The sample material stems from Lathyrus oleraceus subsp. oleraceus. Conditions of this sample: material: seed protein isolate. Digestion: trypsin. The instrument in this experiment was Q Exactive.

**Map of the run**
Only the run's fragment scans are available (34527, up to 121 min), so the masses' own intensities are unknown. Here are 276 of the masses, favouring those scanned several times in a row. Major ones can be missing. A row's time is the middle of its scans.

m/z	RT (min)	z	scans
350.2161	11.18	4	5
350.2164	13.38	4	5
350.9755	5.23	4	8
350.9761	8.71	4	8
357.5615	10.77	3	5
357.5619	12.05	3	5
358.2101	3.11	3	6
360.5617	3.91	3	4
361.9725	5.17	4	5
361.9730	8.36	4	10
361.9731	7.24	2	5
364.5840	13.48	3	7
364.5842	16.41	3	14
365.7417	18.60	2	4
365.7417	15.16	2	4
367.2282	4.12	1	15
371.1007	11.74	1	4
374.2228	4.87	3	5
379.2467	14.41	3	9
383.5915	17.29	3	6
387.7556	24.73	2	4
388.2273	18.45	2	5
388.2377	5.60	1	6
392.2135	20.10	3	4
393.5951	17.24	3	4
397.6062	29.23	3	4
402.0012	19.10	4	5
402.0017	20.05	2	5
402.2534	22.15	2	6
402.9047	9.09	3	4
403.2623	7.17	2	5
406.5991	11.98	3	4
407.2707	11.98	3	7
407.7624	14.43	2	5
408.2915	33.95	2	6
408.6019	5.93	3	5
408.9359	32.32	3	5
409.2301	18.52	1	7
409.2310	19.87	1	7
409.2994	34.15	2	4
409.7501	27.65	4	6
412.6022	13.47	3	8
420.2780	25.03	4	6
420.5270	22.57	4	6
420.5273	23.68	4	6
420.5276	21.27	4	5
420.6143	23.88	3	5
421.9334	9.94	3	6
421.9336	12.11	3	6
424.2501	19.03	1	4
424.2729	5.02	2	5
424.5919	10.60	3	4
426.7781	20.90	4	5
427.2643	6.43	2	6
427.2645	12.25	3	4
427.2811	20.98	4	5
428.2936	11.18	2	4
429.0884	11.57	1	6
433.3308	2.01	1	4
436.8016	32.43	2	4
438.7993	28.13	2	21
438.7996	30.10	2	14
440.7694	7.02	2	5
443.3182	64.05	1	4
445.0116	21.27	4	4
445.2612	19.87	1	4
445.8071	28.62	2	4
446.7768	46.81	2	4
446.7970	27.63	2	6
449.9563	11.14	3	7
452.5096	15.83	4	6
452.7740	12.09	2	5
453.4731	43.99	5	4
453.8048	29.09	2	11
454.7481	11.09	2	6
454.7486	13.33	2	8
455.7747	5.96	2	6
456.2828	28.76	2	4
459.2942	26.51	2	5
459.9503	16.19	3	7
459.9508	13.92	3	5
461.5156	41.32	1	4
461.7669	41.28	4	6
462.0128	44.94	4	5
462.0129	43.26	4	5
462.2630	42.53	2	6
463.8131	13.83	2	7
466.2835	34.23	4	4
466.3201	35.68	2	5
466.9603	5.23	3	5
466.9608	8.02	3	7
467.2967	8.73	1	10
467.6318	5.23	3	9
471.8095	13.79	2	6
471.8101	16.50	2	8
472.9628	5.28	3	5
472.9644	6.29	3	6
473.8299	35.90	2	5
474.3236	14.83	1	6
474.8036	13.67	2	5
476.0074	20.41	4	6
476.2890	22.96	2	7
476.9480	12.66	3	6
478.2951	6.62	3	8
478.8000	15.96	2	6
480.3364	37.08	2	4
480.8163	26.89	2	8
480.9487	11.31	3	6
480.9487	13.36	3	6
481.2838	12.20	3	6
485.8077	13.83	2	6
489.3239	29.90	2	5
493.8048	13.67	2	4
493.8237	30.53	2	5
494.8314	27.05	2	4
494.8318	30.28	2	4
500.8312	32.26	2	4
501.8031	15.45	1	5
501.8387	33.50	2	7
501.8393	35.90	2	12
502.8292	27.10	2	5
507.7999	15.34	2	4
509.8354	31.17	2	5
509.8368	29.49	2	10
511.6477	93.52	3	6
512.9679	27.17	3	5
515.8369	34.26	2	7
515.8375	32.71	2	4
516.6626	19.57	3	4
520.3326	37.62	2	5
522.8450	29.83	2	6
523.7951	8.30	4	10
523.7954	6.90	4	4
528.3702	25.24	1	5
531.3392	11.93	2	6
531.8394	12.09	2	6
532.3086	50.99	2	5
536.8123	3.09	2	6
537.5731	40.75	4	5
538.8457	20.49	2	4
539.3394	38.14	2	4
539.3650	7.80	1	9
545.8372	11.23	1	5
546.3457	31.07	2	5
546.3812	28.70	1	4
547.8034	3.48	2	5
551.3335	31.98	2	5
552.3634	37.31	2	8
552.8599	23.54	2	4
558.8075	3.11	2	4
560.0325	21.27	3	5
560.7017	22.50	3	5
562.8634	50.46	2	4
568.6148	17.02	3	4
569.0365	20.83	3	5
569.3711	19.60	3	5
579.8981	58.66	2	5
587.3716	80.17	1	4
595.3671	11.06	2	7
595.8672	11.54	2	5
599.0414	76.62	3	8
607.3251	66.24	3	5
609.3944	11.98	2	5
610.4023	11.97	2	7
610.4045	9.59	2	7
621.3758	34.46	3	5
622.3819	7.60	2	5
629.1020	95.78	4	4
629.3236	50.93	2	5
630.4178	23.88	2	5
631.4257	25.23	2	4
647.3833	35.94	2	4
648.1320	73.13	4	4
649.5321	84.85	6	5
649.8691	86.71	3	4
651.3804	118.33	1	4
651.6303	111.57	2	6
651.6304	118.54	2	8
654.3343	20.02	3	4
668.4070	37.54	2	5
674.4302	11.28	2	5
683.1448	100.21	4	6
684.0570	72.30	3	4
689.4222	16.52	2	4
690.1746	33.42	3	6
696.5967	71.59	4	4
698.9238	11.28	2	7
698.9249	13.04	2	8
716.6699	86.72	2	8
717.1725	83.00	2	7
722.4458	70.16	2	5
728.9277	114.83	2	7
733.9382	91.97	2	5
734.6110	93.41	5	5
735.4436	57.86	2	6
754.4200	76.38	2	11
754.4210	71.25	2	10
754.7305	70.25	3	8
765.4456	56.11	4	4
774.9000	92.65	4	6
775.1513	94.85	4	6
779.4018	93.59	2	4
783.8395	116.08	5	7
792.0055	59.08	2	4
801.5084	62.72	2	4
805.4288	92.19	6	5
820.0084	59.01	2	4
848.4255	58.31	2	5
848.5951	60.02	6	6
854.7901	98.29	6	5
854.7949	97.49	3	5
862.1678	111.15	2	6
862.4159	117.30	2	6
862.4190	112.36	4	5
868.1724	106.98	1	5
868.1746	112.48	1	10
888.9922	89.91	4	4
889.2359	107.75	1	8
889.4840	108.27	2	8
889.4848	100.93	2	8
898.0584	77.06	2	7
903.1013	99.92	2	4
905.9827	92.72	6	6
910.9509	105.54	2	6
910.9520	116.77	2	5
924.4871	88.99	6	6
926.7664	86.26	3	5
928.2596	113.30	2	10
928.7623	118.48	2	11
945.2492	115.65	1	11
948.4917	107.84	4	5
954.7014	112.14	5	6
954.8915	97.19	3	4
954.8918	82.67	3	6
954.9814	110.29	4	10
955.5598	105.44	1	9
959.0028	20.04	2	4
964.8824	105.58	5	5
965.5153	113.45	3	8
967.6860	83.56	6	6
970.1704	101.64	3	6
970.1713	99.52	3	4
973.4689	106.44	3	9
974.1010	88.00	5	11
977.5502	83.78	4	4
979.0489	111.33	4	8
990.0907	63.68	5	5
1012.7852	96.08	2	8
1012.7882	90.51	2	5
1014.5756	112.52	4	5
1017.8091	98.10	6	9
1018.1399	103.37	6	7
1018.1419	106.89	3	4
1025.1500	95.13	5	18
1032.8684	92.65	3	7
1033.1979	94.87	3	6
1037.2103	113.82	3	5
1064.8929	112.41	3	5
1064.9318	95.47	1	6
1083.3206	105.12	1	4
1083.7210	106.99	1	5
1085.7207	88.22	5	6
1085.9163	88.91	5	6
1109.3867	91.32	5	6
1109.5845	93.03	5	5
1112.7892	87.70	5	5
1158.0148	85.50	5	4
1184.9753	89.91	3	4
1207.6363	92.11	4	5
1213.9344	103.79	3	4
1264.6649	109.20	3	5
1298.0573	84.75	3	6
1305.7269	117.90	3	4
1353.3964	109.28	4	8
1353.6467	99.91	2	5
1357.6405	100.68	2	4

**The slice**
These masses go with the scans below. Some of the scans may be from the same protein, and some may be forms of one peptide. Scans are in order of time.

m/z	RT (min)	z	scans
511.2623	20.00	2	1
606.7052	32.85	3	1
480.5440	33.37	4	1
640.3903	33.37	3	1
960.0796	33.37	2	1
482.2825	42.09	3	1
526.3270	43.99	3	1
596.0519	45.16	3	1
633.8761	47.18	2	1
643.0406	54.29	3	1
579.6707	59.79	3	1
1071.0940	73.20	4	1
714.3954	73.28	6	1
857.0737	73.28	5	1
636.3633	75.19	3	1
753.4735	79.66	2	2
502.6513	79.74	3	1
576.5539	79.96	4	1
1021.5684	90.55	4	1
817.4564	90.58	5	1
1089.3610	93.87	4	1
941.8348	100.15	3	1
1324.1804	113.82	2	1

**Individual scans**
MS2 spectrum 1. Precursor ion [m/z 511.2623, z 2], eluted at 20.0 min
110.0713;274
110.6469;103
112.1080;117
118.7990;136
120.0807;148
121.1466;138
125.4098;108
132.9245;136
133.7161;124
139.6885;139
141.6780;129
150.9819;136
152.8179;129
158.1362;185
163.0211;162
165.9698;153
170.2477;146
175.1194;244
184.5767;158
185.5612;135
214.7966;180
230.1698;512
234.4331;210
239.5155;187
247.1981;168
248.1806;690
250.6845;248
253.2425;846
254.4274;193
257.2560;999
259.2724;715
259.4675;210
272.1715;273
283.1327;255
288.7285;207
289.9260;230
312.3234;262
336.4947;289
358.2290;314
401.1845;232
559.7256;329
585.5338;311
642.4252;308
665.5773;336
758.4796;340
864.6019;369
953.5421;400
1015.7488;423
Best candidate: unassigned

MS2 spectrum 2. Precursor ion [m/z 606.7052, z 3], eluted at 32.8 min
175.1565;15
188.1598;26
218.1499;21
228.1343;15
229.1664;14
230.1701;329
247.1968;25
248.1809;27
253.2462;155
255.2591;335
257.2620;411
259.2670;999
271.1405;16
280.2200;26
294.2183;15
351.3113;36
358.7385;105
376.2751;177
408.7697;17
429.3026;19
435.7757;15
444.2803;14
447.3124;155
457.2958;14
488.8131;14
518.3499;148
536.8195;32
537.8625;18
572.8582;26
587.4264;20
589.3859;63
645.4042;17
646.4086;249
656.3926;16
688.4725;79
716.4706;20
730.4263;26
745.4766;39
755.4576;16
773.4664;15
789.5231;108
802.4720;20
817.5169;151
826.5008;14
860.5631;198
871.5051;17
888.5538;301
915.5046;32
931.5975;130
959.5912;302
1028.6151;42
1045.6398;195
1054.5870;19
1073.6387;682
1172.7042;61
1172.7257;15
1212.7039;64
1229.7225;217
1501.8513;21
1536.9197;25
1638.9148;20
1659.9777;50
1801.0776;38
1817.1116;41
Best candidate: [TMT6plex]-K[TMT6plex]ETAANVGAAAK[TMT6plex]
Confidence: 99%
Fragment matches: 1073.6387 = b6, 230.1701 = tag ion, 959.5912 = b5, 888.5538 = b4, 646.4086 = y5, 1229.7225 = b8, 860.5631 = a4, 1045.6398 = a6, 376.2751 = y1, 447.3124 = y2, 817.5169 = b3, 518.3499 = y3, 931.5975 = a5, 789.5231 = a3, 358.7385 = b2²⁺, 688.4725 = a2, 1212.7039 = b8-NH3, 589.3859 = y4, 1172.7042 = b7, 745.4766 = y6, 587.4264 = b1, 716.4706 = b2, 429.3026 = y2-H2O, 271.1405 = internal NVG, 435.7757 = b4-H2O²⁺, 294.2183 = b1²⁺, 228.1343 = internal VGA

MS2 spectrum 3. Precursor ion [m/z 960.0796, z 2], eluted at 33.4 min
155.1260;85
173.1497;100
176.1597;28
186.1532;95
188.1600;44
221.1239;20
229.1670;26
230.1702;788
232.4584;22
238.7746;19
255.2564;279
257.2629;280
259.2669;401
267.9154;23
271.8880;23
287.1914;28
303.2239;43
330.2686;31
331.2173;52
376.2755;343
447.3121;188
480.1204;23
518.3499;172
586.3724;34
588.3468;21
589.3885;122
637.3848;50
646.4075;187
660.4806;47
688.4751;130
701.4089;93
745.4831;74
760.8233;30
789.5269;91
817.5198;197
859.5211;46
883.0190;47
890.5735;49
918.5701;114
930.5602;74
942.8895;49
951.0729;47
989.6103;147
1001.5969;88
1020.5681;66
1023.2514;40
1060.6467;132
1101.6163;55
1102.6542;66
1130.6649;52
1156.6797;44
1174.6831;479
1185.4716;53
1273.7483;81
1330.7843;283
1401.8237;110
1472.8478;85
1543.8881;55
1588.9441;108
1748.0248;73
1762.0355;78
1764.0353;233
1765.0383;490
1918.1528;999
Relative to scan 2, this peptide measures about 101.05 Da heavier. Shared peaks include that scan's y1, y2, y3, y4, y5 and y6. Moved by the same mass: that scan's b1 to 688.4751 (b2 here), b2 to 817.5198 (b3 here), b3 to 918.5701 (b4 here), b4 to 989.6103 (b5 here), b5 to 1060.6467 (b6 here).
Best candidate: [TMT6plex]-TK[TMT6plex]ETAANVGAAAK[TMT6plex]
Confidence: 99%
Fragment matches: 230.1702 = tag ion, 1174.6831 = b7, 376.2755 = y1, 1330.7843 = b9, 817.5198 = b3, 447.3121 = y2, 646.4075 = y5, 518.3499 = y3, 989.6103 = b5, 1060.6467 = b6, 688.4751 = b2, 589.3885 = y4, 918.5701 = b4, 1401.8237 = b10, 1588.9441 = y12, 701.4089 = b10²⁺, 789.5269 = a3, 1001.5969 = y9, 1472.8478 = b11, 1273.7483 = b8, 930.5602 = y8, 745.4831 = y6, 1102.6542 = y10, 1543.8881 = b12, 331.2173 = b1, 637.3848 = b8²⁺, 890.5735 = a4, 951.0729 = precursor-H2O²⁺, 660.4806 = a2, 859.5211 = y7, 1156.6797 = b7-H2O, 303.2239 = a1

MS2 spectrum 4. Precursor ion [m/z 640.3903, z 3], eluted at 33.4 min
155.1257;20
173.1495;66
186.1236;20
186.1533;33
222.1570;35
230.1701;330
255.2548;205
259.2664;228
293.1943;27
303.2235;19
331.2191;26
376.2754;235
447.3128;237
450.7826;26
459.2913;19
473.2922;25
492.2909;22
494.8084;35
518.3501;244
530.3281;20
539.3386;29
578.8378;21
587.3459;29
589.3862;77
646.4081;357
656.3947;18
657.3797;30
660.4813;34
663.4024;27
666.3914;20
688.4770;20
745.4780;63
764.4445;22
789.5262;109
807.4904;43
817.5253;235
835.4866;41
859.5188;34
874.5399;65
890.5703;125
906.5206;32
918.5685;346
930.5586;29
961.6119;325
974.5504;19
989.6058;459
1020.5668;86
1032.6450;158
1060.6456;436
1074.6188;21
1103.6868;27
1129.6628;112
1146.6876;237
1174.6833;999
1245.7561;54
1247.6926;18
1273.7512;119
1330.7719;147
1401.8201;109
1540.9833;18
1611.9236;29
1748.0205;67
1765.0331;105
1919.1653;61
The same neutral mass as scan 3, at another charge and at about the same time. Recurring here: scan 3's y1, y2, y3, y4, y5, y6, y7 and y8.
Best candidate: [TMT6plex]-TK[TMT6plex]ETAANVGAAAK[TMT6plex]
Confidence: 99%
Fragment matches: 1174.6833 = b7, 989.6058 = b5, 1060.6456 = b6, 646.4081 = y5, 918.5685 = b4, 230.1701 = tag ion, 961.6119 = a5, 518.3501 = y3, 447.3128 = y2, 1146.6876 = a7, 817.5253 = b3, 376.2754 = y1, 1032.6450 = a6, 1330.7719 = b9, 890.5703 = a4, 1273.7512 = b8, 789.5262 = a3, 1401.8201 = b10, 589.3862 = y4, 745.4780 = y6, 1919.1653 = precursor, 1245.7561 = a8, 859.5188 = y7, 660.4813 = a2, 657.3797 = b9-NH3²⁺, 930.5586 = y8, 331.2191 = b1, 450.7826 = b4-H2O²⁺, 578.8378 = b7-H2O²⁺, 688.4770 = b2, 303.2235 = a1

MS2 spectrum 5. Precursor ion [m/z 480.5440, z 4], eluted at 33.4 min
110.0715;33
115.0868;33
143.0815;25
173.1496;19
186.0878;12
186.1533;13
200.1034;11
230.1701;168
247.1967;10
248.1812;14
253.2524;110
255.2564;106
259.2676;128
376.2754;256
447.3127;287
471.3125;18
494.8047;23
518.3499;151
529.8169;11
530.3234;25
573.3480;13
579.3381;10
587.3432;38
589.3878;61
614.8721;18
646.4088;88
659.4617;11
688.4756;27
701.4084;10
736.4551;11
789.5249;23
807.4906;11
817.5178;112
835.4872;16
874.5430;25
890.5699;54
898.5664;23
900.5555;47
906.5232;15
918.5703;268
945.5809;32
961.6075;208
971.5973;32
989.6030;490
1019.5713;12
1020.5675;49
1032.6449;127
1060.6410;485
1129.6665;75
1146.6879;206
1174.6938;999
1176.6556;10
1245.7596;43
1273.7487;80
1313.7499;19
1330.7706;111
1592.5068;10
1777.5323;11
The same neutral mass as scan 4, in a different charge state and at about the same time. Recurring here: scan 4's b7, b8, b9, y1, y2, y3, y4 and y5.
Best candidate: [TMT6plex]-TK[TMT6plex]ETAANVGAAAK[TMT6plex]
Confidence: 99%
Fragment matches: 1174.6938 = b7, 989.6030 = b5, 1060.6410 = b6, 447.3127 = y2, 918.5703 = b4, 376.2754 = y1, 961.6075 = a5, 1146.6879 = a7, 230.1701 = tag ion, 518.3499 = y3, 1032.6449 = a6, 817.5178 = b3, 1330.7706 = b9, 646.4088 = y5, 1273.7487 = b8, 589.3878 = y4, 890.5699 = a4, 900.5555 = b4-H2O, 1245.7596 = a8, 115.0868 = internal AA-CO, 971.5973 = b5-H2O, 688.4756 = b2, 530.3234 = y12³⁺, 143.0815 = internal AA, 789.5249 = a3, 1313.7499 = b9-NH3, 186.0878 = internal AN, 200.1034 = internal GAA, 701.4084 = b10²⁺

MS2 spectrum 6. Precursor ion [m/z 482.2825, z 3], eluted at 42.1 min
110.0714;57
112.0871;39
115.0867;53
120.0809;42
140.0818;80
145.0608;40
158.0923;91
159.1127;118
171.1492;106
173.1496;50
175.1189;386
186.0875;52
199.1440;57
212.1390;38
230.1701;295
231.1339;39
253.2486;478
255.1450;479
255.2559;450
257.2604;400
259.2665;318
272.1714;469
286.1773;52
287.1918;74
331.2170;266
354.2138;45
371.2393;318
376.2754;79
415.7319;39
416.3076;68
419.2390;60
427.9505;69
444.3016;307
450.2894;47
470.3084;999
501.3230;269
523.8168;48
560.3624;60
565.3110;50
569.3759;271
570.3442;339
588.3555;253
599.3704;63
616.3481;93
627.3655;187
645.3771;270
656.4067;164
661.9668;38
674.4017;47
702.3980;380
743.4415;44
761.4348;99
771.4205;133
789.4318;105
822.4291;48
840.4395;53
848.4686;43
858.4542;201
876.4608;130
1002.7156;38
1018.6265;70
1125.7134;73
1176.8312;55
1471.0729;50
Best candidate: [TMT6plex]-TLGSGGSSVVVPR
Confidence: 99%
Fragment matches: 470.3084 = y4, 255.1450 = y2-NH3, 272.1714 = y2, 175.1189 = y1, 702.3980 = b6, 570.3442 = b4-H2O, 371.2393 = y3, 444.3016 = b2, 230.1701 = tag ion, 569.3759 = y5, 645.3771 = b5, 501.3230 = b3, 331.2170 = b1, 588.3555 = b4, 858.4542 = b8-H2O, 627.3655 = b5-H2O, 656.4067 = y6, 771.4205 = b7-H2O, 876.4608 = b8, 171.1492 = internal VV-CO, 789.4318 = b7, 761.4348 = a7, 158.0923 = y1-NH3, 416.3076 = a2, 560.3624 = a4, 199.1440 = internal VV, 286.1773 = internal SVV, 674.4017 = a6, 354.2138 = y3-NH3, 743.4415 = y7, 848.4686 = a8, 145.0608 = internal GS, 112.0871 = Imm-R-NH3

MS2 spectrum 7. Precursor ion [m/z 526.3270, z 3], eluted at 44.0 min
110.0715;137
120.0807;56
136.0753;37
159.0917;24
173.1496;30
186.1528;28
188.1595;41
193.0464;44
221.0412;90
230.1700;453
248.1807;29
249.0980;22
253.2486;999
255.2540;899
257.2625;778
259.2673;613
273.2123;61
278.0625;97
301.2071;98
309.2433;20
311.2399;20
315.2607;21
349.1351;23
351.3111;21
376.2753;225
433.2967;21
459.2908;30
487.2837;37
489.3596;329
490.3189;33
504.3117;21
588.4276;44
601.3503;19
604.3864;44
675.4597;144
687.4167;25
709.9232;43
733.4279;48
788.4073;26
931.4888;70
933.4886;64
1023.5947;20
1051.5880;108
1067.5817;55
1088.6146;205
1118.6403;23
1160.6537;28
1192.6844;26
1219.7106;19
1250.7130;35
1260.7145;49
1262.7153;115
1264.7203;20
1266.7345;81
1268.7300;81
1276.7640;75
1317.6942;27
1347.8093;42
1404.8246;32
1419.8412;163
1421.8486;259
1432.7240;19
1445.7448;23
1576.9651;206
Best candidate: [TMT6plex]-AWK[TMT6plex]EDLK[TMT6plex]
Confidence: 99%
Fragment matches: 230.1700 = tag ion, 489.3596 = y2, 376.2753 = y1, 1576.9651 = precursor, 1088.6146 = b5, 301.2071 = b1, 1276.7640 = y6, 273.2123 = a1, 733.4279 = y4, 604.3864 = y3, 487.2837 = b2, 459.2908 = a2, 159.0917 = Imm-W, 601.3503 = b6²⁺

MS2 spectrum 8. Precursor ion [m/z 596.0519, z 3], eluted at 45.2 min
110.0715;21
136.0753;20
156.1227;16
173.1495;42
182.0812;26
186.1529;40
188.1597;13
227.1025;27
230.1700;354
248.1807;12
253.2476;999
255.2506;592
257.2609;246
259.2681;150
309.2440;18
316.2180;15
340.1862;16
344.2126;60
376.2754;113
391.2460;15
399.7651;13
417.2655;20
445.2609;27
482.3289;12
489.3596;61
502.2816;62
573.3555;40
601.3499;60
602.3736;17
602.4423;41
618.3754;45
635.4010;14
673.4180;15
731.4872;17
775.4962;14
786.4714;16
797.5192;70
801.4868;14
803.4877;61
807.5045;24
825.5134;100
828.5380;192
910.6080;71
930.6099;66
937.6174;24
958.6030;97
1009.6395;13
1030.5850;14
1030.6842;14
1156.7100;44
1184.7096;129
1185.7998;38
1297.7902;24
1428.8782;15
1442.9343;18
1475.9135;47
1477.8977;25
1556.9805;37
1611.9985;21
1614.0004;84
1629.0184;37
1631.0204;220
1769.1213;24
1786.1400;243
Best candidate: [TMT6plex]-NTGVK[TMT6plex]PEILK[TMT6plex]
Confidence: 99%
Fragment matches: 230.1700 = tag ion, 1786.1400 = precursor, 828.5380 = y5, 1184.7096 = b7, 376.2754 = y1, 958.6030 = b5, 930.6099 = a5, 502.2816 = b3, 489.3596 = y2, 344.2126 = b1, 601.3499 = b4, 1156.7100 = a7, 602.4423 = y3, 573.3555 = a4, 1185.7998 = y6, 445.2609 = b2, 1297.7902 = b8, 417.2655 = a2, 1442.9343 = y9, 731.4872 = y4, 316.2180 = a1

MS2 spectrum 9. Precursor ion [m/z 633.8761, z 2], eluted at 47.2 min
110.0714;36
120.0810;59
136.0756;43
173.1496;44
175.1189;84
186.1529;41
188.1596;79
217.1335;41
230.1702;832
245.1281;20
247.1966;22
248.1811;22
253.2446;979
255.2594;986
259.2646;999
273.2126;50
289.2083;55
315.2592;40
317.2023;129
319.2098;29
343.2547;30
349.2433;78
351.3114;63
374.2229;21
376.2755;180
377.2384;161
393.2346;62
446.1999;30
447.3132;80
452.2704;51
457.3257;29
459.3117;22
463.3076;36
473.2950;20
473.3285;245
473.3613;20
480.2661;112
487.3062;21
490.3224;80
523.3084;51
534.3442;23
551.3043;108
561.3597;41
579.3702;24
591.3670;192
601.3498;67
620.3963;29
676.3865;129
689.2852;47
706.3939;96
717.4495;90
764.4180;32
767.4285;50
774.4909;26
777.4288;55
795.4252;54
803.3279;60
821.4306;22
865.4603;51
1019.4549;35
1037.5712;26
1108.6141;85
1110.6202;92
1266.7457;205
Best candidate: [TMT6plex]-FLADGSAK[TMT6plex]
Confidence: 98%
Fragment matches: 230.1702 = tag ion, 1266.7457 = precursor, 591.3670 = y4, 376.2755 = y1, 377.2384 = b1, 676.3865 = b4, 706.3939 = y5, 447.3132 = y2, 490.3224 = b2, 349.2433 = a1, 120.0810 = Imm-F, 777.4288 = y6, 561.3597 = b3, 534.3442 = y3

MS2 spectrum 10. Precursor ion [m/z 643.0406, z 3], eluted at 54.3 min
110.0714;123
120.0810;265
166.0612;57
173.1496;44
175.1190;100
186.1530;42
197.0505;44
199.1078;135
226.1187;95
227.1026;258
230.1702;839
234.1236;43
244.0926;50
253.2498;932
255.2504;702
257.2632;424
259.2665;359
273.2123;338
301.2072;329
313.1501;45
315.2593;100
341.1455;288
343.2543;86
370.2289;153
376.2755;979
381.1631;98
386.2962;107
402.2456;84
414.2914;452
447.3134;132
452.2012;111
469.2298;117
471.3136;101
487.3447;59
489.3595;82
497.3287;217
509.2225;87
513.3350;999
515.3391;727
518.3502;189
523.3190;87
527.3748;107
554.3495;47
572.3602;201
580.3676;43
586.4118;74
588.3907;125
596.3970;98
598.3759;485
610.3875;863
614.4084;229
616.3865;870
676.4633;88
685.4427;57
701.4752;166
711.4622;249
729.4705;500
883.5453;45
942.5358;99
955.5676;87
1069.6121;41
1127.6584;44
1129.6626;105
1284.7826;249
Best candidate: [TMT6plex]-AITTIPENFTPHK[TMT6plex]
Confidence: 99%
Fragment matches: 513.3350 = y2, 376.2755 = y1, 616.3865 = b4, 610.3875 = y3, 230.1702 = tag ion, 515.3391 = b3, 729.4705 = b5, 598.3759 = b4-H2O, 414.2914 = b2, 273.2123 = a1, 301.2072 = b1, 341.1455 = internal PEN, 120.0810 = Imm-F, 227.1026 = internal PE, 711.4622 = b5-H2O, 497.3287 = b3-H2O, 701.4752 = a5, 199.1078 = internal TP, 588.3907 = a4, 110.0714 = Imm-H, 386.2962 = a2, 955.5676 = b7, 487.3447 = a3, 244.0926 = internal EN, 1069.6121 = b8

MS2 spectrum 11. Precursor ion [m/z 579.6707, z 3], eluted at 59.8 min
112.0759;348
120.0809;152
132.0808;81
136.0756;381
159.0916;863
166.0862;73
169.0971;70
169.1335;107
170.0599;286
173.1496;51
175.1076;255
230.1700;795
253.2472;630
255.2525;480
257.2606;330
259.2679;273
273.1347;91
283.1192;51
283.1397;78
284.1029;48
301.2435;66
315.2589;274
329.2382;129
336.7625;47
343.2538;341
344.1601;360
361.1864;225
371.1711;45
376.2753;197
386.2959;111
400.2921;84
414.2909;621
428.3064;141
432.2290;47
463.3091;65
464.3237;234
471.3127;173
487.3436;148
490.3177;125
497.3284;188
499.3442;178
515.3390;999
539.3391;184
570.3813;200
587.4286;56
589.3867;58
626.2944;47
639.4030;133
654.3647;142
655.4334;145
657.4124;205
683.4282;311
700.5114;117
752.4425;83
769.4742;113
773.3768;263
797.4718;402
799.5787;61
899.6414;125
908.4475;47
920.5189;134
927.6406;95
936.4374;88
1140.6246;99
Best candidate: [TMT6plex]-K[TMT6plex]LVQPPEGTYF
Confidence: 90%
Fragment matches: 230.1700 = tag ion, 136.0756 = Imm-Y, 464.3237 = b4²⁺, 120.0809 = Imm-F, 899.6414 = a4, 700.5114 = b2, 927.6406 = b4, 400.2921 = b3²⁺, 166.0862 = y1, 799.5787 = b3, 587.4286 = b1
Likely co-fragmented peptide: [TMT6plex]-VVAASINPVDYK[TMT6plex] [z=3] - 376.2753 = y1, 428.3064 = b2, 499.3442 = b3, 539.3391 = y2, 570.3813 = b4, 654.3647 = y3, 657.4124 = b5

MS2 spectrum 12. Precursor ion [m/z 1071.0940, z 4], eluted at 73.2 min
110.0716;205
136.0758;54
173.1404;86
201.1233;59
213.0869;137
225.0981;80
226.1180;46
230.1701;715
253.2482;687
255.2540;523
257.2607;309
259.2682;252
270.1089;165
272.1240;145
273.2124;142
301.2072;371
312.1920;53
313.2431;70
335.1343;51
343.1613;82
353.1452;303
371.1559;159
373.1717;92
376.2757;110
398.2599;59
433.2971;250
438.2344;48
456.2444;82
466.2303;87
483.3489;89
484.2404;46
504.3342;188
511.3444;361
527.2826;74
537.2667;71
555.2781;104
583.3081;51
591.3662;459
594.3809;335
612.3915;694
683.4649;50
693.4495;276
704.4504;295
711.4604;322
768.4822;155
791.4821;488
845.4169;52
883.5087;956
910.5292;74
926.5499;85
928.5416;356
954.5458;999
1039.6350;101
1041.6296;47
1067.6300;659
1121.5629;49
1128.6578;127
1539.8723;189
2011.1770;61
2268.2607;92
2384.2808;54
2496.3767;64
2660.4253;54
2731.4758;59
Best candidate: [TMT6plex]-APITVGDAIPDGTLAYLDEENK[TMT6plex]PQSVSIHSLSAGK[TMT6plex]
Confidence: 90%
Fragment matches: 954.5458 = b8, 883.5087 = b7, 230.1701 = tag ion, 612.3915 = b4, 1067.6300 = b9, 791.4821 = y6, 591.3662 = y4, 301.2072 = b1, 511.3444 = b3, 928.5416 = y7, 594.3809 = b4-H2O, 711.4604 = b5, 704.4504 = y5, 693.4495 = b5-H2O, 433.2971 = y2, 110.0716 = Imm-H, 1539.8723 = y13, 504.3342 = y3, 270.1089 = internal PDG, 371.1559 = internal PDGT, 768.4822 = b6, 272.1240 = internal VGD, 273.2124 = a1, 213.0869 = internal PD, 1128.6578 = y9, 376.2757 = y1, 555.2781 = internal PDGTLA, 1039.6350 = a9, 373.1717 = internal TVGD, 483.3489 = a3, 926.5499 = a8, 343.1613 = internal VGDA, 225.0981 = internal HS, 910.5292 = y7-H2O, 2011.1770 = y15, 398.2599 = b2, 201.1233 = internal TV, 2731.4758 = y21, 2660.4253 = y20, 2384.2808 = y18, 136.0758 = Imm-Y, 312.1920 = internal PIT, 583.3081 = internal PITVGD, 683.4649 = a5, 1041.6296 = y8, 484.2404 = internal PDGTL, 226.1180 = internal PQ

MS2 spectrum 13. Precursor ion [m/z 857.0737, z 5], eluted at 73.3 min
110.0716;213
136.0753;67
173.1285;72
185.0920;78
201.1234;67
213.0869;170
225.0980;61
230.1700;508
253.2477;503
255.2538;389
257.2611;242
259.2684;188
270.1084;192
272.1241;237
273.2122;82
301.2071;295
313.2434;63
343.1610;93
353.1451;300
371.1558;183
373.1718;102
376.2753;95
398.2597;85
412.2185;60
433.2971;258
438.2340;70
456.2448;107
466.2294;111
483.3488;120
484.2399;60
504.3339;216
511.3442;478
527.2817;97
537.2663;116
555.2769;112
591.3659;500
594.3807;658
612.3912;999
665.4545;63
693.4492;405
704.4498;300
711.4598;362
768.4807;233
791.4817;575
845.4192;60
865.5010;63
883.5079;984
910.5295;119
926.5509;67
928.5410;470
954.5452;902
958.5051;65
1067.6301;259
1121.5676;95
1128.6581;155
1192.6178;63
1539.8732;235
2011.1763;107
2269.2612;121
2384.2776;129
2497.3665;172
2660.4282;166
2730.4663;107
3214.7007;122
The same neutral mass as scan 12, in a different charge state and at about the same time. Shared peaks include scan 12's y5, y6, y7, y9, y13, y15, y18 and y20.
Best candidate: [TMT6plex]-APITVGDAIPDGTLAYLDEENK[TMT6plex]PQSVSIHSLSAGK[TMT6plex]
Confidence: 99%
Fragment matches: 612.3912 = b4, 883.5079 = b7, 954.5452 = b8, 594.3807 = b4-H2O, 791.4817 = y6, 230.1700 = tag ion, 591.3659 = y4, 511.3442 = b3, 928.5410 = y7, 693.4492 = b5-H2O, 711.4598 = b5, 704.4498 = y5, 301.2071 = b1, 1067.6301 = b9, 433.2971 = y2, 272.1241 = internal VGD, 1539.8732 = y13, 768.4807 = b6, 504.3339 = y3, 110.0716 = Imm-H, 270.1084 = internal PDG, 371.1558 = internal PDGT, 2497.3665 = y19, 213.0869 = internal PD, 2660.4282 = y20, 1128.6581 = y9, 2384.2776 = y18, 3214.7007 = y26, 2269.2612 = y17, 483.3488 = a3, 910.5295 = y7-H2O, 555.2769 = internal PDGTLA, 2011.1763 = y15, 373.1718 = internal TVGD, 376.2753 = y1, 343.1610 = internal VGDA, 398.2597 = b2, 273.2122 = a1, 185.0920 = internal PD-CO, 173.1285 = internal TV-CO, 926.5509 = a8, 201.1234 = internal TV, 136.0753 = Imm-Y, 865.5010 = b7-H2O, 225.0980 = internal HS, 484.2399 = internal PDGTL, 412.2185 = internal PQSV

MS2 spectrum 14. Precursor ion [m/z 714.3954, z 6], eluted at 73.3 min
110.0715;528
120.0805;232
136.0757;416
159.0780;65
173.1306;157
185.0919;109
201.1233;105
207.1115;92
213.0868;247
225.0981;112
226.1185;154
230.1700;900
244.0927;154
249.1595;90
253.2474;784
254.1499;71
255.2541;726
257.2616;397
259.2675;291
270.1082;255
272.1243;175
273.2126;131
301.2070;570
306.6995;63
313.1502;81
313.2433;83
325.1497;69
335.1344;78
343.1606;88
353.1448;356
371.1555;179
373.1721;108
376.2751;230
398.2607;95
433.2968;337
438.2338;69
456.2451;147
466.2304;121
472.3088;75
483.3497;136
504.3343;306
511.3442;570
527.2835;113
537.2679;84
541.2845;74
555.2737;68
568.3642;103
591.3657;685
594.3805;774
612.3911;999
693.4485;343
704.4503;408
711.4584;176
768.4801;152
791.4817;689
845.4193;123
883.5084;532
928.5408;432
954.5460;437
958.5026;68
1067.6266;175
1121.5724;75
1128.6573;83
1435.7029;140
Same neutral mass as scan 13, at another charge and at about the same time. Shared peaks include that scan's y1, y2, y3, y4, y5, y6, y7 and y9.
Best candidate: [TMT6plex]-APITVGDAIPDGTLAYLDEENK[TMT6plex]PQSVSIHSLSAGK[TMT6plex]
Confidence: 99%
Fragment matches: 612.3911 = b4, 230.1700 = tag ion, 594.3805 = b4-H2O, 791.4817 = y6, 591.3657 = y4, 301.2070 = b1, 511.3442 = b3, 883.5084 = b7, 110.0715 = Imm-H, 954.5460 = b8, 928.5408 = y7, 136.0757 = Imm-Y, 704.4503 = y5, 693.4485 = b5-H2O, 433.2968 = y2, 504.3343 = y3, 270.1082 = internal PDG, 213.0868 = internal PD, 376.2751 = y1, 371.1555 = internal PDGT, 711.4584 = b5, 272.1243 = internal VGD, 1067.6266 = b9, 226.1185 = internal PQ, 244.0927 = internal EN, 768.4801 = b6, 483.3497 = a3, 273.2126 = a1, 225.0981 = internal HS, 185.0919 = internal PD-CO, 373.1721 = internal TVGD, 201.1233 = internal TV, 398.2607 = b2, 343.1606 = internal VGDA, 1128.6573 = y9, 313.1502 = internal PQS, 472.3088 = internal NK[TMT6plex], 555.2737 = internal PDGTLA, 159.0780 = internal GT

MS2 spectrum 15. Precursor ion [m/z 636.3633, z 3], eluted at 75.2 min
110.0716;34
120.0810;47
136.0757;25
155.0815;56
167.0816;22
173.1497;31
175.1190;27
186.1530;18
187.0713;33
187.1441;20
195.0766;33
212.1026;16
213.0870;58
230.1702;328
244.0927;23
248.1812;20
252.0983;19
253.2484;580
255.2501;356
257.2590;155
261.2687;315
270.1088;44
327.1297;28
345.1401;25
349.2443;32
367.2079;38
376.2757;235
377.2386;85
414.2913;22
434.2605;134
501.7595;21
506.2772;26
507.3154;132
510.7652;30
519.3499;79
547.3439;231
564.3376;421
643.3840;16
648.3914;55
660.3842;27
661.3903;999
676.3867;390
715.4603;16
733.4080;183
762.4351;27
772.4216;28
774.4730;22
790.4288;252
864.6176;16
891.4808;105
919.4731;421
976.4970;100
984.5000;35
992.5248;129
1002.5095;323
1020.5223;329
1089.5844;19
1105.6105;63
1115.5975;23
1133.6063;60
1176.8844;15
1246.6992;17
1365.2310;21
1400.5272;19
Best candidate: [TMT6plex]-FGLEGGETLIPGMK[TMT6plex]
Confidence: 99%
Fragment matches: 661.3903 = y4, 919.4731 = b7, 564.3376 = y3, 676.3867 = b4, 1020.5223 = b8, 230.1702 = tag ion, 1002.5095 = b8-H2O, 790.4288 = b6, 376.2757 = y1, 547.3439 = b3, 733.4080 = b5, 434.2605 = b2, 507.3154 = y2, 992.5248 = a8, 891.4808 = a7, 377.2386 = b1, 519.3499 = a3, 1105.6105 = a9, 1133.6063 = b9, 155.0815 = internal PG, 648.3914 = a4, 120.0810 = Imm-F, 187.0713 = internal EG, 349.2443 = a1, 772.4216 = b6-H2O, 762.4351 = a6, 345.1401 = internal GGET, 244.0927 = internal EGG, 1115.5975 = b9-H2O, 774.4730 = y5, 1246.6992 = b10, 643.3840 = y4-H2O

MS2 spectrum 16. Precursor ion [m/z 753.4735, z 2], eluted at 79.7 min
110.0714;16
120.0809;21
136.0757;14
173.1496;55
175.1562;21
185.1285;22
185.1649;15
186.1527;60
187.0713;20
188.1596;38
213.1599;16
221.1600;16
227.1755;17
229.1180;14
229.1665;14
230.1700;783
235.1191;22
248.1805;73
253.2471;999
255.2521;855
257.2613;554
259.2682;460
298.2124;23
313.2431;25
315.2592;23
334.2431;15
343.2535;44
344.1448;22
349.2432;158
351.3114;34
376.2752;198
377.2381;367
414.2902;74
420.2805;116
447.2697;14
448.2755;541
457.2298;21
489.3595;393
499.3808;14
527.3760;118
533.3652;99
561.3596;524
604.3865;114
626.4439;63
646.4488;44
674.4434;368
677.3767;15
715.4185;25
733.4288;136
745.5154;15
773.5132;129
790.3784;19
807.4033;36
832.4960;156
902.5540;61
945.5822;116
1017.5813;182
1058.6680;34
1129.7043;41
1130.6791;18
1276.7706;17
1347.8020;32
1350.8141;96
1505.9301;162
Best candidate: [TMT6plex]-FALLVEDLK[TMT6plex]
Confidence: 99%
Fragment matches: 230.1700 = tag ion, 448.2755 = b2, 561.3596 = b3, 489.3595 = y2, 674.4434 = b4, 377.2381 = b1, 376.2752 = y1, 1017.5813 = b7, 1505.9301 = precursor, 349.2432 = a1, 832.4960 = y5, 733.4288 = y4, 773.5132 = b5, 945.5822 = y6, 420.2805 = a2, 604.3865 = y3, 533.3652 = a3, 902.5540 = b6, 646.4488 = a4, 1129.7043 = y8, 1058.6680 = y7, 715.4185 = y4-H2O, 298.2124 = internal ALL, 344.1448 = internal VED, 185.1285 = internal AL, 120.0809 = Imm-F, 457.2298 = internal LVED, 227.1755 = internal LL, 213.1599 = internal LV, 185.1649 = internal LV-CO, 745.5154 = a5, 229.1180 = internal VE

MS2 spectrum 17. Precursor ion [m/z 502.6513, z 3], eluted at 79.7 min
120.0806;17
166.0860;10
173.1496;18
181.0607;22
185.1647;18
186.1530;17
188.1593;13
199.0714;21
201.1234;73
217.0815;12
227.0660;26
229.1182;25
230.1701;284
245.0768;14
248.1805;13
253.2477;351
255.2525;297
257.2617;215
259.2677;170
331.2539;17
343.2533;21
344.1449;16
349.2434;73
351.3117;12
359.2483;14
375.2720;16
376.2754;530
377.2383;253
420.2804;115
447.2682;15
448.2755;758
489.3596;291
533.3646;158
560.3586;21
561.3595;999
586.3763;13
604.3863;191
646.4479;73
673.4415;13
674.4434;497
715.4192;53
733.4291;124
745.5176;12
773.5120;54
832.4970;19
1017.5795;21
Same neutral mass as scan 16, at another charge and at about the same time. Recurring here: that scan's b4, b5, b7, y1, y2, y3, y4 and y5.
Best candidate: [TMT6plex]-FALLVEDLK[TMT6plex]
Confidence: 99%
Fragment matches: 561.3595 = b3, 448.2755 = b2, 376.2754 = y1, 674.4434 = b4, 489.3596 = y2, 230.1701 = tag ion, 377.2383 = b1, 604.3863 = y3, 533.3646 = a3, 733.4291 = y4, 420.2804 = a2, 349.2434 = a1, 201.1234 = internal VE-CO, 646.4479 = a4, 773.5120 = b5, 715.4192 = y4-H2O, 227.0660 = internal ED-H2O, 229.1182 = internal VE, 1017.5795 = b7, 832.4970 = y5, 120.0806 = Imm-F, 344.1449 = internal VED, 359.2483 = y1-NH3, 245.0768 = internal ED, 586.3763 = y3-H2O, 745.5176 = a5, 217.0815 = internal ED-CO

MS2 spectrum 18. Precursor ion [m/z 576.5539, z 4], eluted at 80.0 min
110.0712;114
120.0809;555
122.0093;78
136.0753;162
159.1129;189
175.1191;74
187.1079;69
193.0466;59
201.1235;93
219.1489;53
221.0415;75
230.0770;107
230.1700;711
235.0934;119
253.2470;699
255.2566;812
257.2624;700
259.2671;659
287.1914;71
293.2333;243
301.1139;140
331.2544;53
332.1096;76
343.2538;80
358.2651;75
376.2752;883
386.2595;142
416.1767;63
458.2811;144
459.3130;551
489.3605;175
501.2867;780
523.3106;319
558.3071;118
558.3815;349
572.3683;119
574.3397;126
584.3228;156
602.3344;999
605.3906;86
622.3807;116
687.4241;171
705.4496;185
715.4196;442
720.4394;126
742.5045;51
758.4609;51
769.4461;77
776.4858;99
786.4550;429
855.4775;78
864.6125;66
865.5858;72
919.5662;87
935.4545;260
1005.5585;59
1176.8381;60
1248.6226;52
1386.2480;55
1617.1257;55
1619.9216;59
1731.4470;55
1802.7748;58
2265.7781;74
Best candidate: [+229.1629]-GVDTIAC[+45.9877]ISVNDAFVM[+15.9949]K[+229.1629]
Confidence: 90%
Fragment matches: 602.3344 = b4, 376.2752 = y1, 501.2867 = b3, 230.1700 = tag ion, 120.0809 = Imm-F, 459.3130 = y2-CH4SO, 715.4196 = b5, 786.4550 = b6, 558.3815 = y3-CH4SO, 523.3106 = y2, 935.4545 = b7, 705.4496 = y4-CH4SO, 687.4241 = a5, 584.3228 = b4-H2O, 386.2595 = b2, 301.1139 = internal NDA, 574.3397 = a4, 622.3807 = y3, 776.4858 = y5-CH4SO, 769.4461 = y4, 358.2651 = a2, 287.1914 = b1, 416.1767 = internal SVND, 1005.5585 = y7-CH4SO, 758.4609 = a6

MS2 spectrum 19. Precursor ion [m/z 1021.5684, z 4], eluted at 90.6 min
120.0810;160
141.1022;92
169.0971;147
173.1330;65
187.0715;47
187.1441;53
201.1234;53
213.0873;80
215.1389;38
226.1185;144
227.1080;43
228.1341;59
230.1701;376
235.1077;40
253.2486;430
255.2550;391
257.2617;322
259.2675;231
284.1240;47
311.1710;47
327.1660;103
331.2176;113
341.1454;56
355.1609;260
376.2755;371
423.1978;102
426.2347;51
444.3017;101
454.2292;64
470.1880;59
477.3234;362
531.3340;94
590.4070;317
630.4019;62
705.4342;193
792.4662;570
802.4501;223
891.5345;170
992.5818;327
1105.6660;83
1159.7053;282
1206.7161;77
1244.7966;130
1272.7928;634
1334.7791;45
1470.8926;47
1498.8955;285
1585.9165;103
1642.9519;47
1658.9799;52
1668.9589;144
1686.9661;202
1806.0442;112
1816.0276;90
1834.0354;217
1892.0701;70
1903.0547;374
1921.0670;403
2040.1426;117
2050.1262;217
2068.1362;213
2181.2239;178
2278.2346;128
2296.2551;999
Best candidate: [TMT6plex]-TISVGDK[TMT6plex]LPESTFSFLDPAGEVQTITVSDLTK[TMT6plex]
Confidence: 99%
Fragment matches: 2296.2551 = b17, 1272.7928 = b8, 792.4662 = y5, 1921.0670 = b14, 230.1701 = tag ion, 376.2755 = y1, 477.3234 = y2, 992.5818 = y7, 590.4070 = y3, 1498.8955 = b10, 1159.7053 = b7, 355.1609 = internal PAGE, 802.4501 = b6, 1834.0354 = b13, 2050.1262 = b15-H2O, 2068.1362 = b15, 1686.9661 = b12, 705.4342 = y4, 2181.2239 = b16, 891.5345 = y6, 120.0810 = Imm-F, 169.0971 = internal PA, 226.1185 = internal PAG, 1668.9589 = b12-H2O, 1244.7966 = a8, 2278.2346 = b17-H2O, 2040.1426 = a15, 331.2176 = b1, 1806.0442 = a13, 1585.9165 = b11, 444.3017 = b2, 531.3340 = b3, 141.1022 = internal PA-CO, 1816.0276 = b13-H2O, 1105.6660 = y8, 213.0873 = internal DP, 1206.7161 = y9, 454.2292 = internal PAGEV, 630.4019 = b4, 228.1341 = internal VQ, 341.1454 = internal DPAG, 187.1441 = internal TI-CO, 201.1234 = internal IS, 1658.9799 = a12, 187.0715 = internal GE, 284.1240 = internal DPA, 1470.8926 = a10, 1334.7791 = y10, 235.1077 = internal FS, 215.1389 = internal TI

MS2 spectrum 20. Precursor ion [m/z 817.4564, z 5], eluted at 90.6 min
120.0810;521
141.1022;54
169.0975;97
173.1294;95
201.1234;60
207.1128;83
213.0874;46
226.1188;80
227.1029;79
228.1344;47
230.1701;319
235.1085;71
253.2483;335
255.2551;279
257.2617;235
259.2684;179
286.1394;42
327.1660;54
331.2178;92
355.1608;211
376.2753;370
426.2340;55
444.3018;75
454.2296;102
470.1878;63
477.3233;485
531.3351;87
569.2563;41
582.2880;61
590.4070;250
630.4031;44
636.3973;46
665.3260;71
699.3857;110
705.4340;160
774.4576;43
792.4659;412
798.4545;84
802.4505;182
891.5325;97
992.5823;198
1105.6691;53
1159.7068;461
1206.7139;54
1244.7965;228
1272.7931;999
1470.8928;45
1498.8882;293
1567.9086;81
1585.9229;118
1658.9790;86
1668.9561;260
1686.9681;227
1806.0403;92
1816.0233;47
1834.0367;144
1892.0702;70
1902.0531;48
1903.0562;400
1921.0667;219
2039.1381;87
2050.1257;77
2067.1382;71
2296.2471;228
Same neutral mass as scan 19, at another charge and at about the same time. The peaks in common include that scan's y2, y3, y4, y5, y6, y7, y8 and y9.
Best candidate: [TMT6plex]-TISVGDK[TMT6plex]LPESTFSFLDPAGEVQTITVSDLTK[TMT6plex]
Confidence: 99%
Fragment matches: 1272.7931 = b8, 120.0810 = Imm-F, 477.3233 = y2, 1159.7068 = b7, 792.4659 = y5, 376.2753 = y1, 230.1701 = tag ion, 1498.8882 = b10, 1668.9561 = b12-H2O, 590.4070 = y3, 2296.2471 = b17, 1244.7965 = a8, 1686.9681 = b12, 1921.0667 = b14, 355.1608 = internal PAGE, 992.5823 = y7, 802.4505 = b6, 705.4340 = y4, 1834.0367 = b13, 1585.9229 = b11, 454.2296 = internal PAGEV, 891.5325 = y6, 169.0975 = internal PA, 173.1294 = internal IS-CO, 1806.0403 = a13, 331.2178 = b1, 531.3351 = b3, 1658.9790 = a12, 207.1128 = internal FS-CO, 1567.9086 = b11-H2O, 226.1188 = internal PAG, 227.1029 = internal PE, 2050.1257 = b15-H2O, 444.3018 = b2, 235.1085 = internal FS, 582.2880 = internal PAGEVQ, 201.1234 = internal IS, 141.1022 = internal PA-CO, 1206.7139 = y9, 1105.6691 = y8, 228.1344 = internal VQ, 1816.0233 = b13-H2O, 213.0874 = internal DP, 1470.8928 = a10, 630.4031 = b4, 774.4576 = y5-H2O, 286.1394 = internal GEV

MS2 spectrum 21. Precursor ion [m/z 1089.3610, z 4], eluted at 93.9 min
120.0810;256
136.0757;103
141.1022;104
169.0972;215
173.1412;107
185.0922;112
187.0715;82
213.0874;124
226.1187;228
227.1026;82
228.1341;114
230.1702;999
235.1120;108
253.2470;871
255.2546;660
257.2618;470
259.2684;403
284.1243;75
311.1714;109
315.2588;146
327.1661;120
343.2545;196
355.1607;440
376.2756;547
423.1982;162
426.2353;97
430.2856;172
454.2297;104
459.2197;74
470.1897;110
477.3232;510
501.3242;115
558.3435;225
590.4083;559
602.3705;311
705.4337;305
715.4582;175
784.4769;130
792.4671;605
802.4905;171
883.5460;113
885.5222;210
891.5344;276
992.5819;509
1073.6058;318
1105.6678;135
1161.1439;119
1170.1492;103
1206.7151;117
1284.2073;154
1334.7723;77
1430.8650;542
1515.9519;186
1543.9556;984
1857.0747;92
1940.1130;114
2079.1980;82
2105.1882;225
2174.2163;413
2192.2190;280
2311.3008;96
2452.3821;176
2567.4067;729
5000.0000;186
Against scan 20, the neutral mass is about 271.17 Da heavier. Recurring here: scan 20's y2, y3, y4, y5, y6, y7, y8 and y9. Shifted by that mass: that scan's b2 to 715.4582 (b5 here), b3 to 802.4905 (b6 here), b6 to 1073.6058 (b9 here), b7 to 1430.8650 (b10 here), b8 to 1543.9556 (b11 here).
Best candidate: [TMT6plex]-ISATISVGDK[TMT6plex]LPESTFSFLDPAGEVQTITVSDLTK[TMT6plex]
Confidence: 90%
Fragment matches: 230.1702 = tag ion, 1543.9556 = b11, 2567.4067 = b20, 792.4671 = y5, 590.4083 = y3, 376.2756 = y1, 1430.8650 = b10, 477.3232 = y2, 992.5819 = y7, 355.1607 = internal PAGE, 2174.2163 = b17-H2O, 1073.6058 = b9, 602.3705 = b4, 705.4337 = y4, 2192.2190 = b17, 891.5344 = y6, 120.0810 = Imm-F, 226.1187 = internal PAG, 2105.1882 = b16, 169.0972 = internal PA, 885.5222 = b13²⁺, 343.2545 = b1, 1515.9519 = a11, 2452.3821 = b19, 715.4582 = b5, 430.2856 = b2, 802.4905 = b6, 1284.2073 = b20²⁺, 315.2588 = a1, 1105.6678 = y8, 784.4769 = b6-H2O, 213.0874 = internal DP, 1161.1439 = b18-H2O²⁺, 1206.7151 = y9, 501.3242 = b3, 1940.1130 = b15-H2O, 228.1341 = internal VQ, 883.5460 = b7-H2O, 185.0922 = internal DP-CO, 454.2297 = internal PAGEV, 141.1022 = internal PA-CO, 1170.1492 = b18²⁺, 1857.0747 = b14, 227.1026 = internal PE, 187.0715 = internal GE, 1334.7723 = y10, 284.1243 = internal DPA

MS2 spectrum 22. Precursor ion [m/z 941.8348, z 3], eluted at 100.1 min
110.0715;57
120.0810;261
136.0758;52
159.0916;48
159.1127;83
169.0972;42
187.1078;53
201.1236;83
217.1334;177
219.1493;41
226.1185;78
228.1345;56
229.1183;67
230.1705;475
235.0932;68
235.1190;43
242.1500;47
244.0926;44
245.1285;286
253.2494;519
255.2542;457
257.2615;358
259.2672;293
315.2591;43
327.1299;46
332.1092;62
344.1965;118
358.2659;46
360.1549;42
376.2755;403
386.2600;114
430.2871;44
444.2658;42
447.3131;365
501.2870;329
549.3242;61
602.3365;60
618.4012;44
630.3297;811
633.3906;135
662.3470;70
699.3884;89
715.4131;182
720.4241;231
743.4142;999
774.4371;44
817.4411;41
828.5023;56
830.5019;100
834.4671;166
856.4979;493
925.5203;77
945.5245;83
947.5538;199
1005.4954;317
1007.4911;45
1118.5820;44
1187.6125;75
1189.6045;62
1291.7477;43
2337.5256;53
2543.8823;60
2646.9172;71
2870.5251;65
Best candidate: [+229.1629]-GVDEIIC[+45.9877]ISVNDPFVLNSWAK[+229.1629]
Confidence: 90%
Fragment matches: 743.4142 = b5, 630.3297 = b4, 856.4979 = b6, 230.1705 = tag ion, 376.2755 = y1, 447.3131 = y2, 501.2870 = b3, 1005.4954 = b7, 245.1285 = internal PF, 120.0810 = Imm-F, 720.4241 = y4, 947.5538 = y6, 217.1334 = internal PF-CO, 834.4671 = y5, 633.3906 = y3, 344.1965 = internal PFV, 386.2600 = b2, 159.1127 = internal SV-CO, 201.1236 = internal IS, 602.3365 = a4, 228.1345 = internal LN, 828.5023 = a6, 187.1078 = internal SV, 159.0916 = Imm-W, 327.1299 = internal NDP, 358.2659 = a2, 430.2871 = y2-NH3, 1118.5820 = b8, 169.0972 = internal SV-H2O, 360.1549 = internal DPF, 817.4411 = y5-NH3

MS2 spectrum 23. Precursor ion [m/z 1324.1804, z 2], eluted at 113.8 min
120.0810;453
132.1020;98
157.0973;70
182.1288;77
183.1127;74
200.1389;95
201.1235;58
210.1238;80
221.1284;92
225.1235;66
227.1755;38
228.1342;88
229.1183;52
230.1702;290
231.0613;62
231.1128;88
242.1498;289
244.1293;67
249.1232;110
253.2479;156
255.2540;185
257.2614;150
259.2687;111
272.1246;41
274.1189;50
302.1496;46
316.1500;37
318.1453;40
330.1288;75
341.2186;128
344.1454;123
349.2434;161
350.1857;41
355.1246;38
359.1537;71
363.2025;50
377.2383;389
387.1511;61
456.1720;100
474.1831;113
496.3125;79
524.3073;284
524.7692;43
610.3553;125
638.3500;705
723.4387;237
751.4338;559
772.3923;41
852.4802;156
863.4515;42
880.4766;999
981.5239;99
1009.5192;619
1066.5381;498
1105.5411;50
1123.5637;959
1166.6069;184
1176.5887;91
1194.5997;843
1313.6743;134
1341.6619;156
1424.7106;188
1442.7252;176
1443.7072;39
Best candidate: [TMT6plex]-FFNLEEGGAFTFSGVDDILQVL
Confidence: 99%
Fragment matches: 880.4766 = b5, 1123.5637 = b8, 1194.5997 = b9, 638.3500 = b3, 1009.5192 = b6, 751.4338 = b4, 1066.5381 = b7, 120.0810 = Imm-F, 377.2383 = b1, 230.1702 = tag ion, 242.1498 = internal LQ, 524.3073 = b2, 723.4387 = a4, 1424.7106 = b11-H2O, 1166.6069 = a9, 1442.7252 = b11, 349.2434 = a1, 852.4802 = a5, 1341.6619 = b10, 1313.6743 = a10, 341.2186 = y3-H2O, 610.3553 = a3, 344.1454 = internal DDI, 249.1232 = internal FT, 981.5239 = a6, 132.1020 = y1, 200.1389 = internal NL-CO, 221.1284 = internal FT-CO, 1176.5887 = b9-H2O, 231.1128 = internal FT-H2O, 228.1342 = internal NL, 496.3125 = a2, 330.1288 = internal VDD, 359.1537 = internal SGVD, 157.0973 = internal GV, 244.1293 = internal SGV, 231.0613 = internal DD, 387.1511 = internal GVDD, 201.1235 = internal DI-CO, 229.1183 = internal DI, 863.4515 = b5-NH3, 272.1246 = internal GVD, 227.1755 = internal IL

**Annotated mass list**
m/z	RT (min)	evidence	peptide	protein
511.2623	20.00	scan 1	unknown	-
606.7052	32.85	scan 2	[TMT6plex]-K[TMT6plex]ETAANVGAAAK[TMT6plex]	SCA
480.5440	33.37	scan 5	[TMT6plex]-TK[TMT6plex]ETAANVGAAAK[TMT6plex]	SCA
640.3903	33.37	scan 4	[TMT6plex]-TK[TMT6plex]ETAANVGAAAK[TMT6plex]	SCA
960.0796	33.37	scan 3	[TMT6plex]-TK[TMT6plex]ETAANVGAAAK[TMT6plex]	SCA
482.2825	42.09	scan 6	[TMT6plex]-TLGSGGSSVVVPR	Ubiquitin-conjugating enzyme E2 variant 1D (A0A9D4W764)
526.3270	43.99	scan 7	[TMT6plex]-AWK[TMT6plex]EDLK[TMT6plex]	Glutaredoxin-dependent peroxiredoxin (A0A9D5AXF8)
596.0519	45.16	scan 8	[TMT6plex]-NTGVK[TMT6plex]PEILK[TMT6plex]	2-oxoglutarate dehydrogenase, mitochondrial (A0A9D4Y1Z3)
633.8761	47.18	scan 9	[TMT6plex]-FLADGSAK[TMT6plex]	Glutaredoxin-dependent peroxiredoxin (A0A9D4YLS3)
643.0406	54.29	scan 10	[TMT6plex]-AITTIPENFTPHK[TMT6plex]	2-oxoglutarate dehydrogenase, mitochondrial (A0A9D4Y1Z3)
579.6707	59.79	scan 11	[TMT6plex]-K[TMT6plex]LVQPPEGTYF	Ubiquitin-conjugating enzyme E2 variant 1D (A0A9D4W764)
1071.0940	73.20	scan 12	[TMT6plex]-APITVGDAIPDGTLAYLDEENK[TMT6plex]PQSVSIHSLSAGK[TMT6plex]	Glutaredoxin-dependent peroxiredoxin (A0A9D4YLS3)
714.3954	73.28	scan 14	[TMT6plex]-APITVGDAIPDGTLAYLDEENK[TMT6plex]PQSVSIHSLSAGK[TMT6plex]	Glutaredoxin-dependent peroxiredoxin (A0A9D4YLS3)
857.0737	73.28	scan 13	[TMT6plex]-APITVGDAIPDGTLAYLDEENK[TMT6plex]PQSVSIHSLSAGK[TMT6plex]	Glutaredoxin-dependent peroxiredoxin (A0A9D4YLS3)
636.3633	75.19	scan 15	[TMT6plex]-FGLEGGETLIPGMK[TMT6plex]	2-oxoglutarate dehydrogenase, mitochondrial (A0A9D4Y1Z3)
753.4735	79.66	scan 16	[TMT6plex]-FALLVEDLK[TMT6plex]	Glutaredoxin-dependent peroxiredoxin (A0A9D4YLS3)
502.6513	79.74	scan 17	[TMT6plex]-FALLVEDLK[TMT6plex]	Glutaredoxin-dependent peroxiredoxin (A0A9D4YLS3)
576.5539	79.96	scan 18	[+229.1629]-GVDTIAC[+45.9877]ISVNDAFVM[+15.9949]K[+229.1629]	Glutaredoxin-dependent peroxiredoxin (A0A9D5AXF8)
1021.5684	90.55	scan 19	[TMT6plex]-TISVGDK[TMT6plex]LPESTFSFLDPAGEVQTITVSDLTK[TMT6plex]	Glutaredoxin-dependent peroxiredoxin (A0A9D5AXF8)
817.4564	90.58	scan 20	[TMT6plex]-TISVGDK[TMT6plex]LPESTFSFLDPAGEVQTITVSDLTK[TMT6plex]	Glutaredoxin-dependent peroxiredoxin (A0A9D5AXF8)
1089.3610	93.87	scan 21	[TMT6plex]-ISATISVGDK[TMT6plex]LPESTFSFLDPAGEVQTITVSDLTK[TMT6plex]	Glutaredoxin-dependent peroxiredoxin (A0A9D5AXF8)
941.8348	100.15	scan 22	[+229.1629]-GVDEIIC[+45.9877]ISVNDPFVLNSWAK[+229.1629]	Glutaredoxin-dependent peroxiredoxin (A0A9D4YLS3)
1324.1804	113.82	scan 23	[TMT6plex]-FFNLEEGGAFTFSGVDDILQVL	Glutaredoxin-dependent peroxiredoxin (A0A9D5AXF8)

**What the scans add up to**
- Scans 2, 3, 4 and 5: 2 peptides of Seed albumin protein of a late embryogenesis abundant group 1 (SCA, A0A8J9XGW9). These scans cover residues 4-16 of its 101 residues.
- Scans 6 and 11: 2 peptides of Ubiquitin-conjugating enzyme E2 variant 1D (KIW84_062282, A0A9D4W764). These scans cover residues 2-14 and 138-148 of its 148 residues.
- Scans 7, 18, 19, 20, 21 and 23: 5 peptides of Glutaredoxin-dependent peroxiredoxin (KIW84_031438, A0A9D5AXF8). These scans cover residues 53-87, 123-146 and 196-217 of its 217 residues.
- Scans 8, 10 and 15: 3 peptides of 2-oxoglutarate dehydrogenase, mitochondrial (KIW84_035600, A0A9D4Y1Z3). These scans cover residues 265-278, 593-602 and 607-619 of its 1023 residues.
- Scans 9, 12, 13, 14, 16, 17 and 22: 4 peptides of Glutaredoxin-dependent peroxiredoxin (KIW84_011122, A0A9D4YLS3). These scans cover residues 2-36, 70-90, 100-107 and 130-138 of its 162 residues.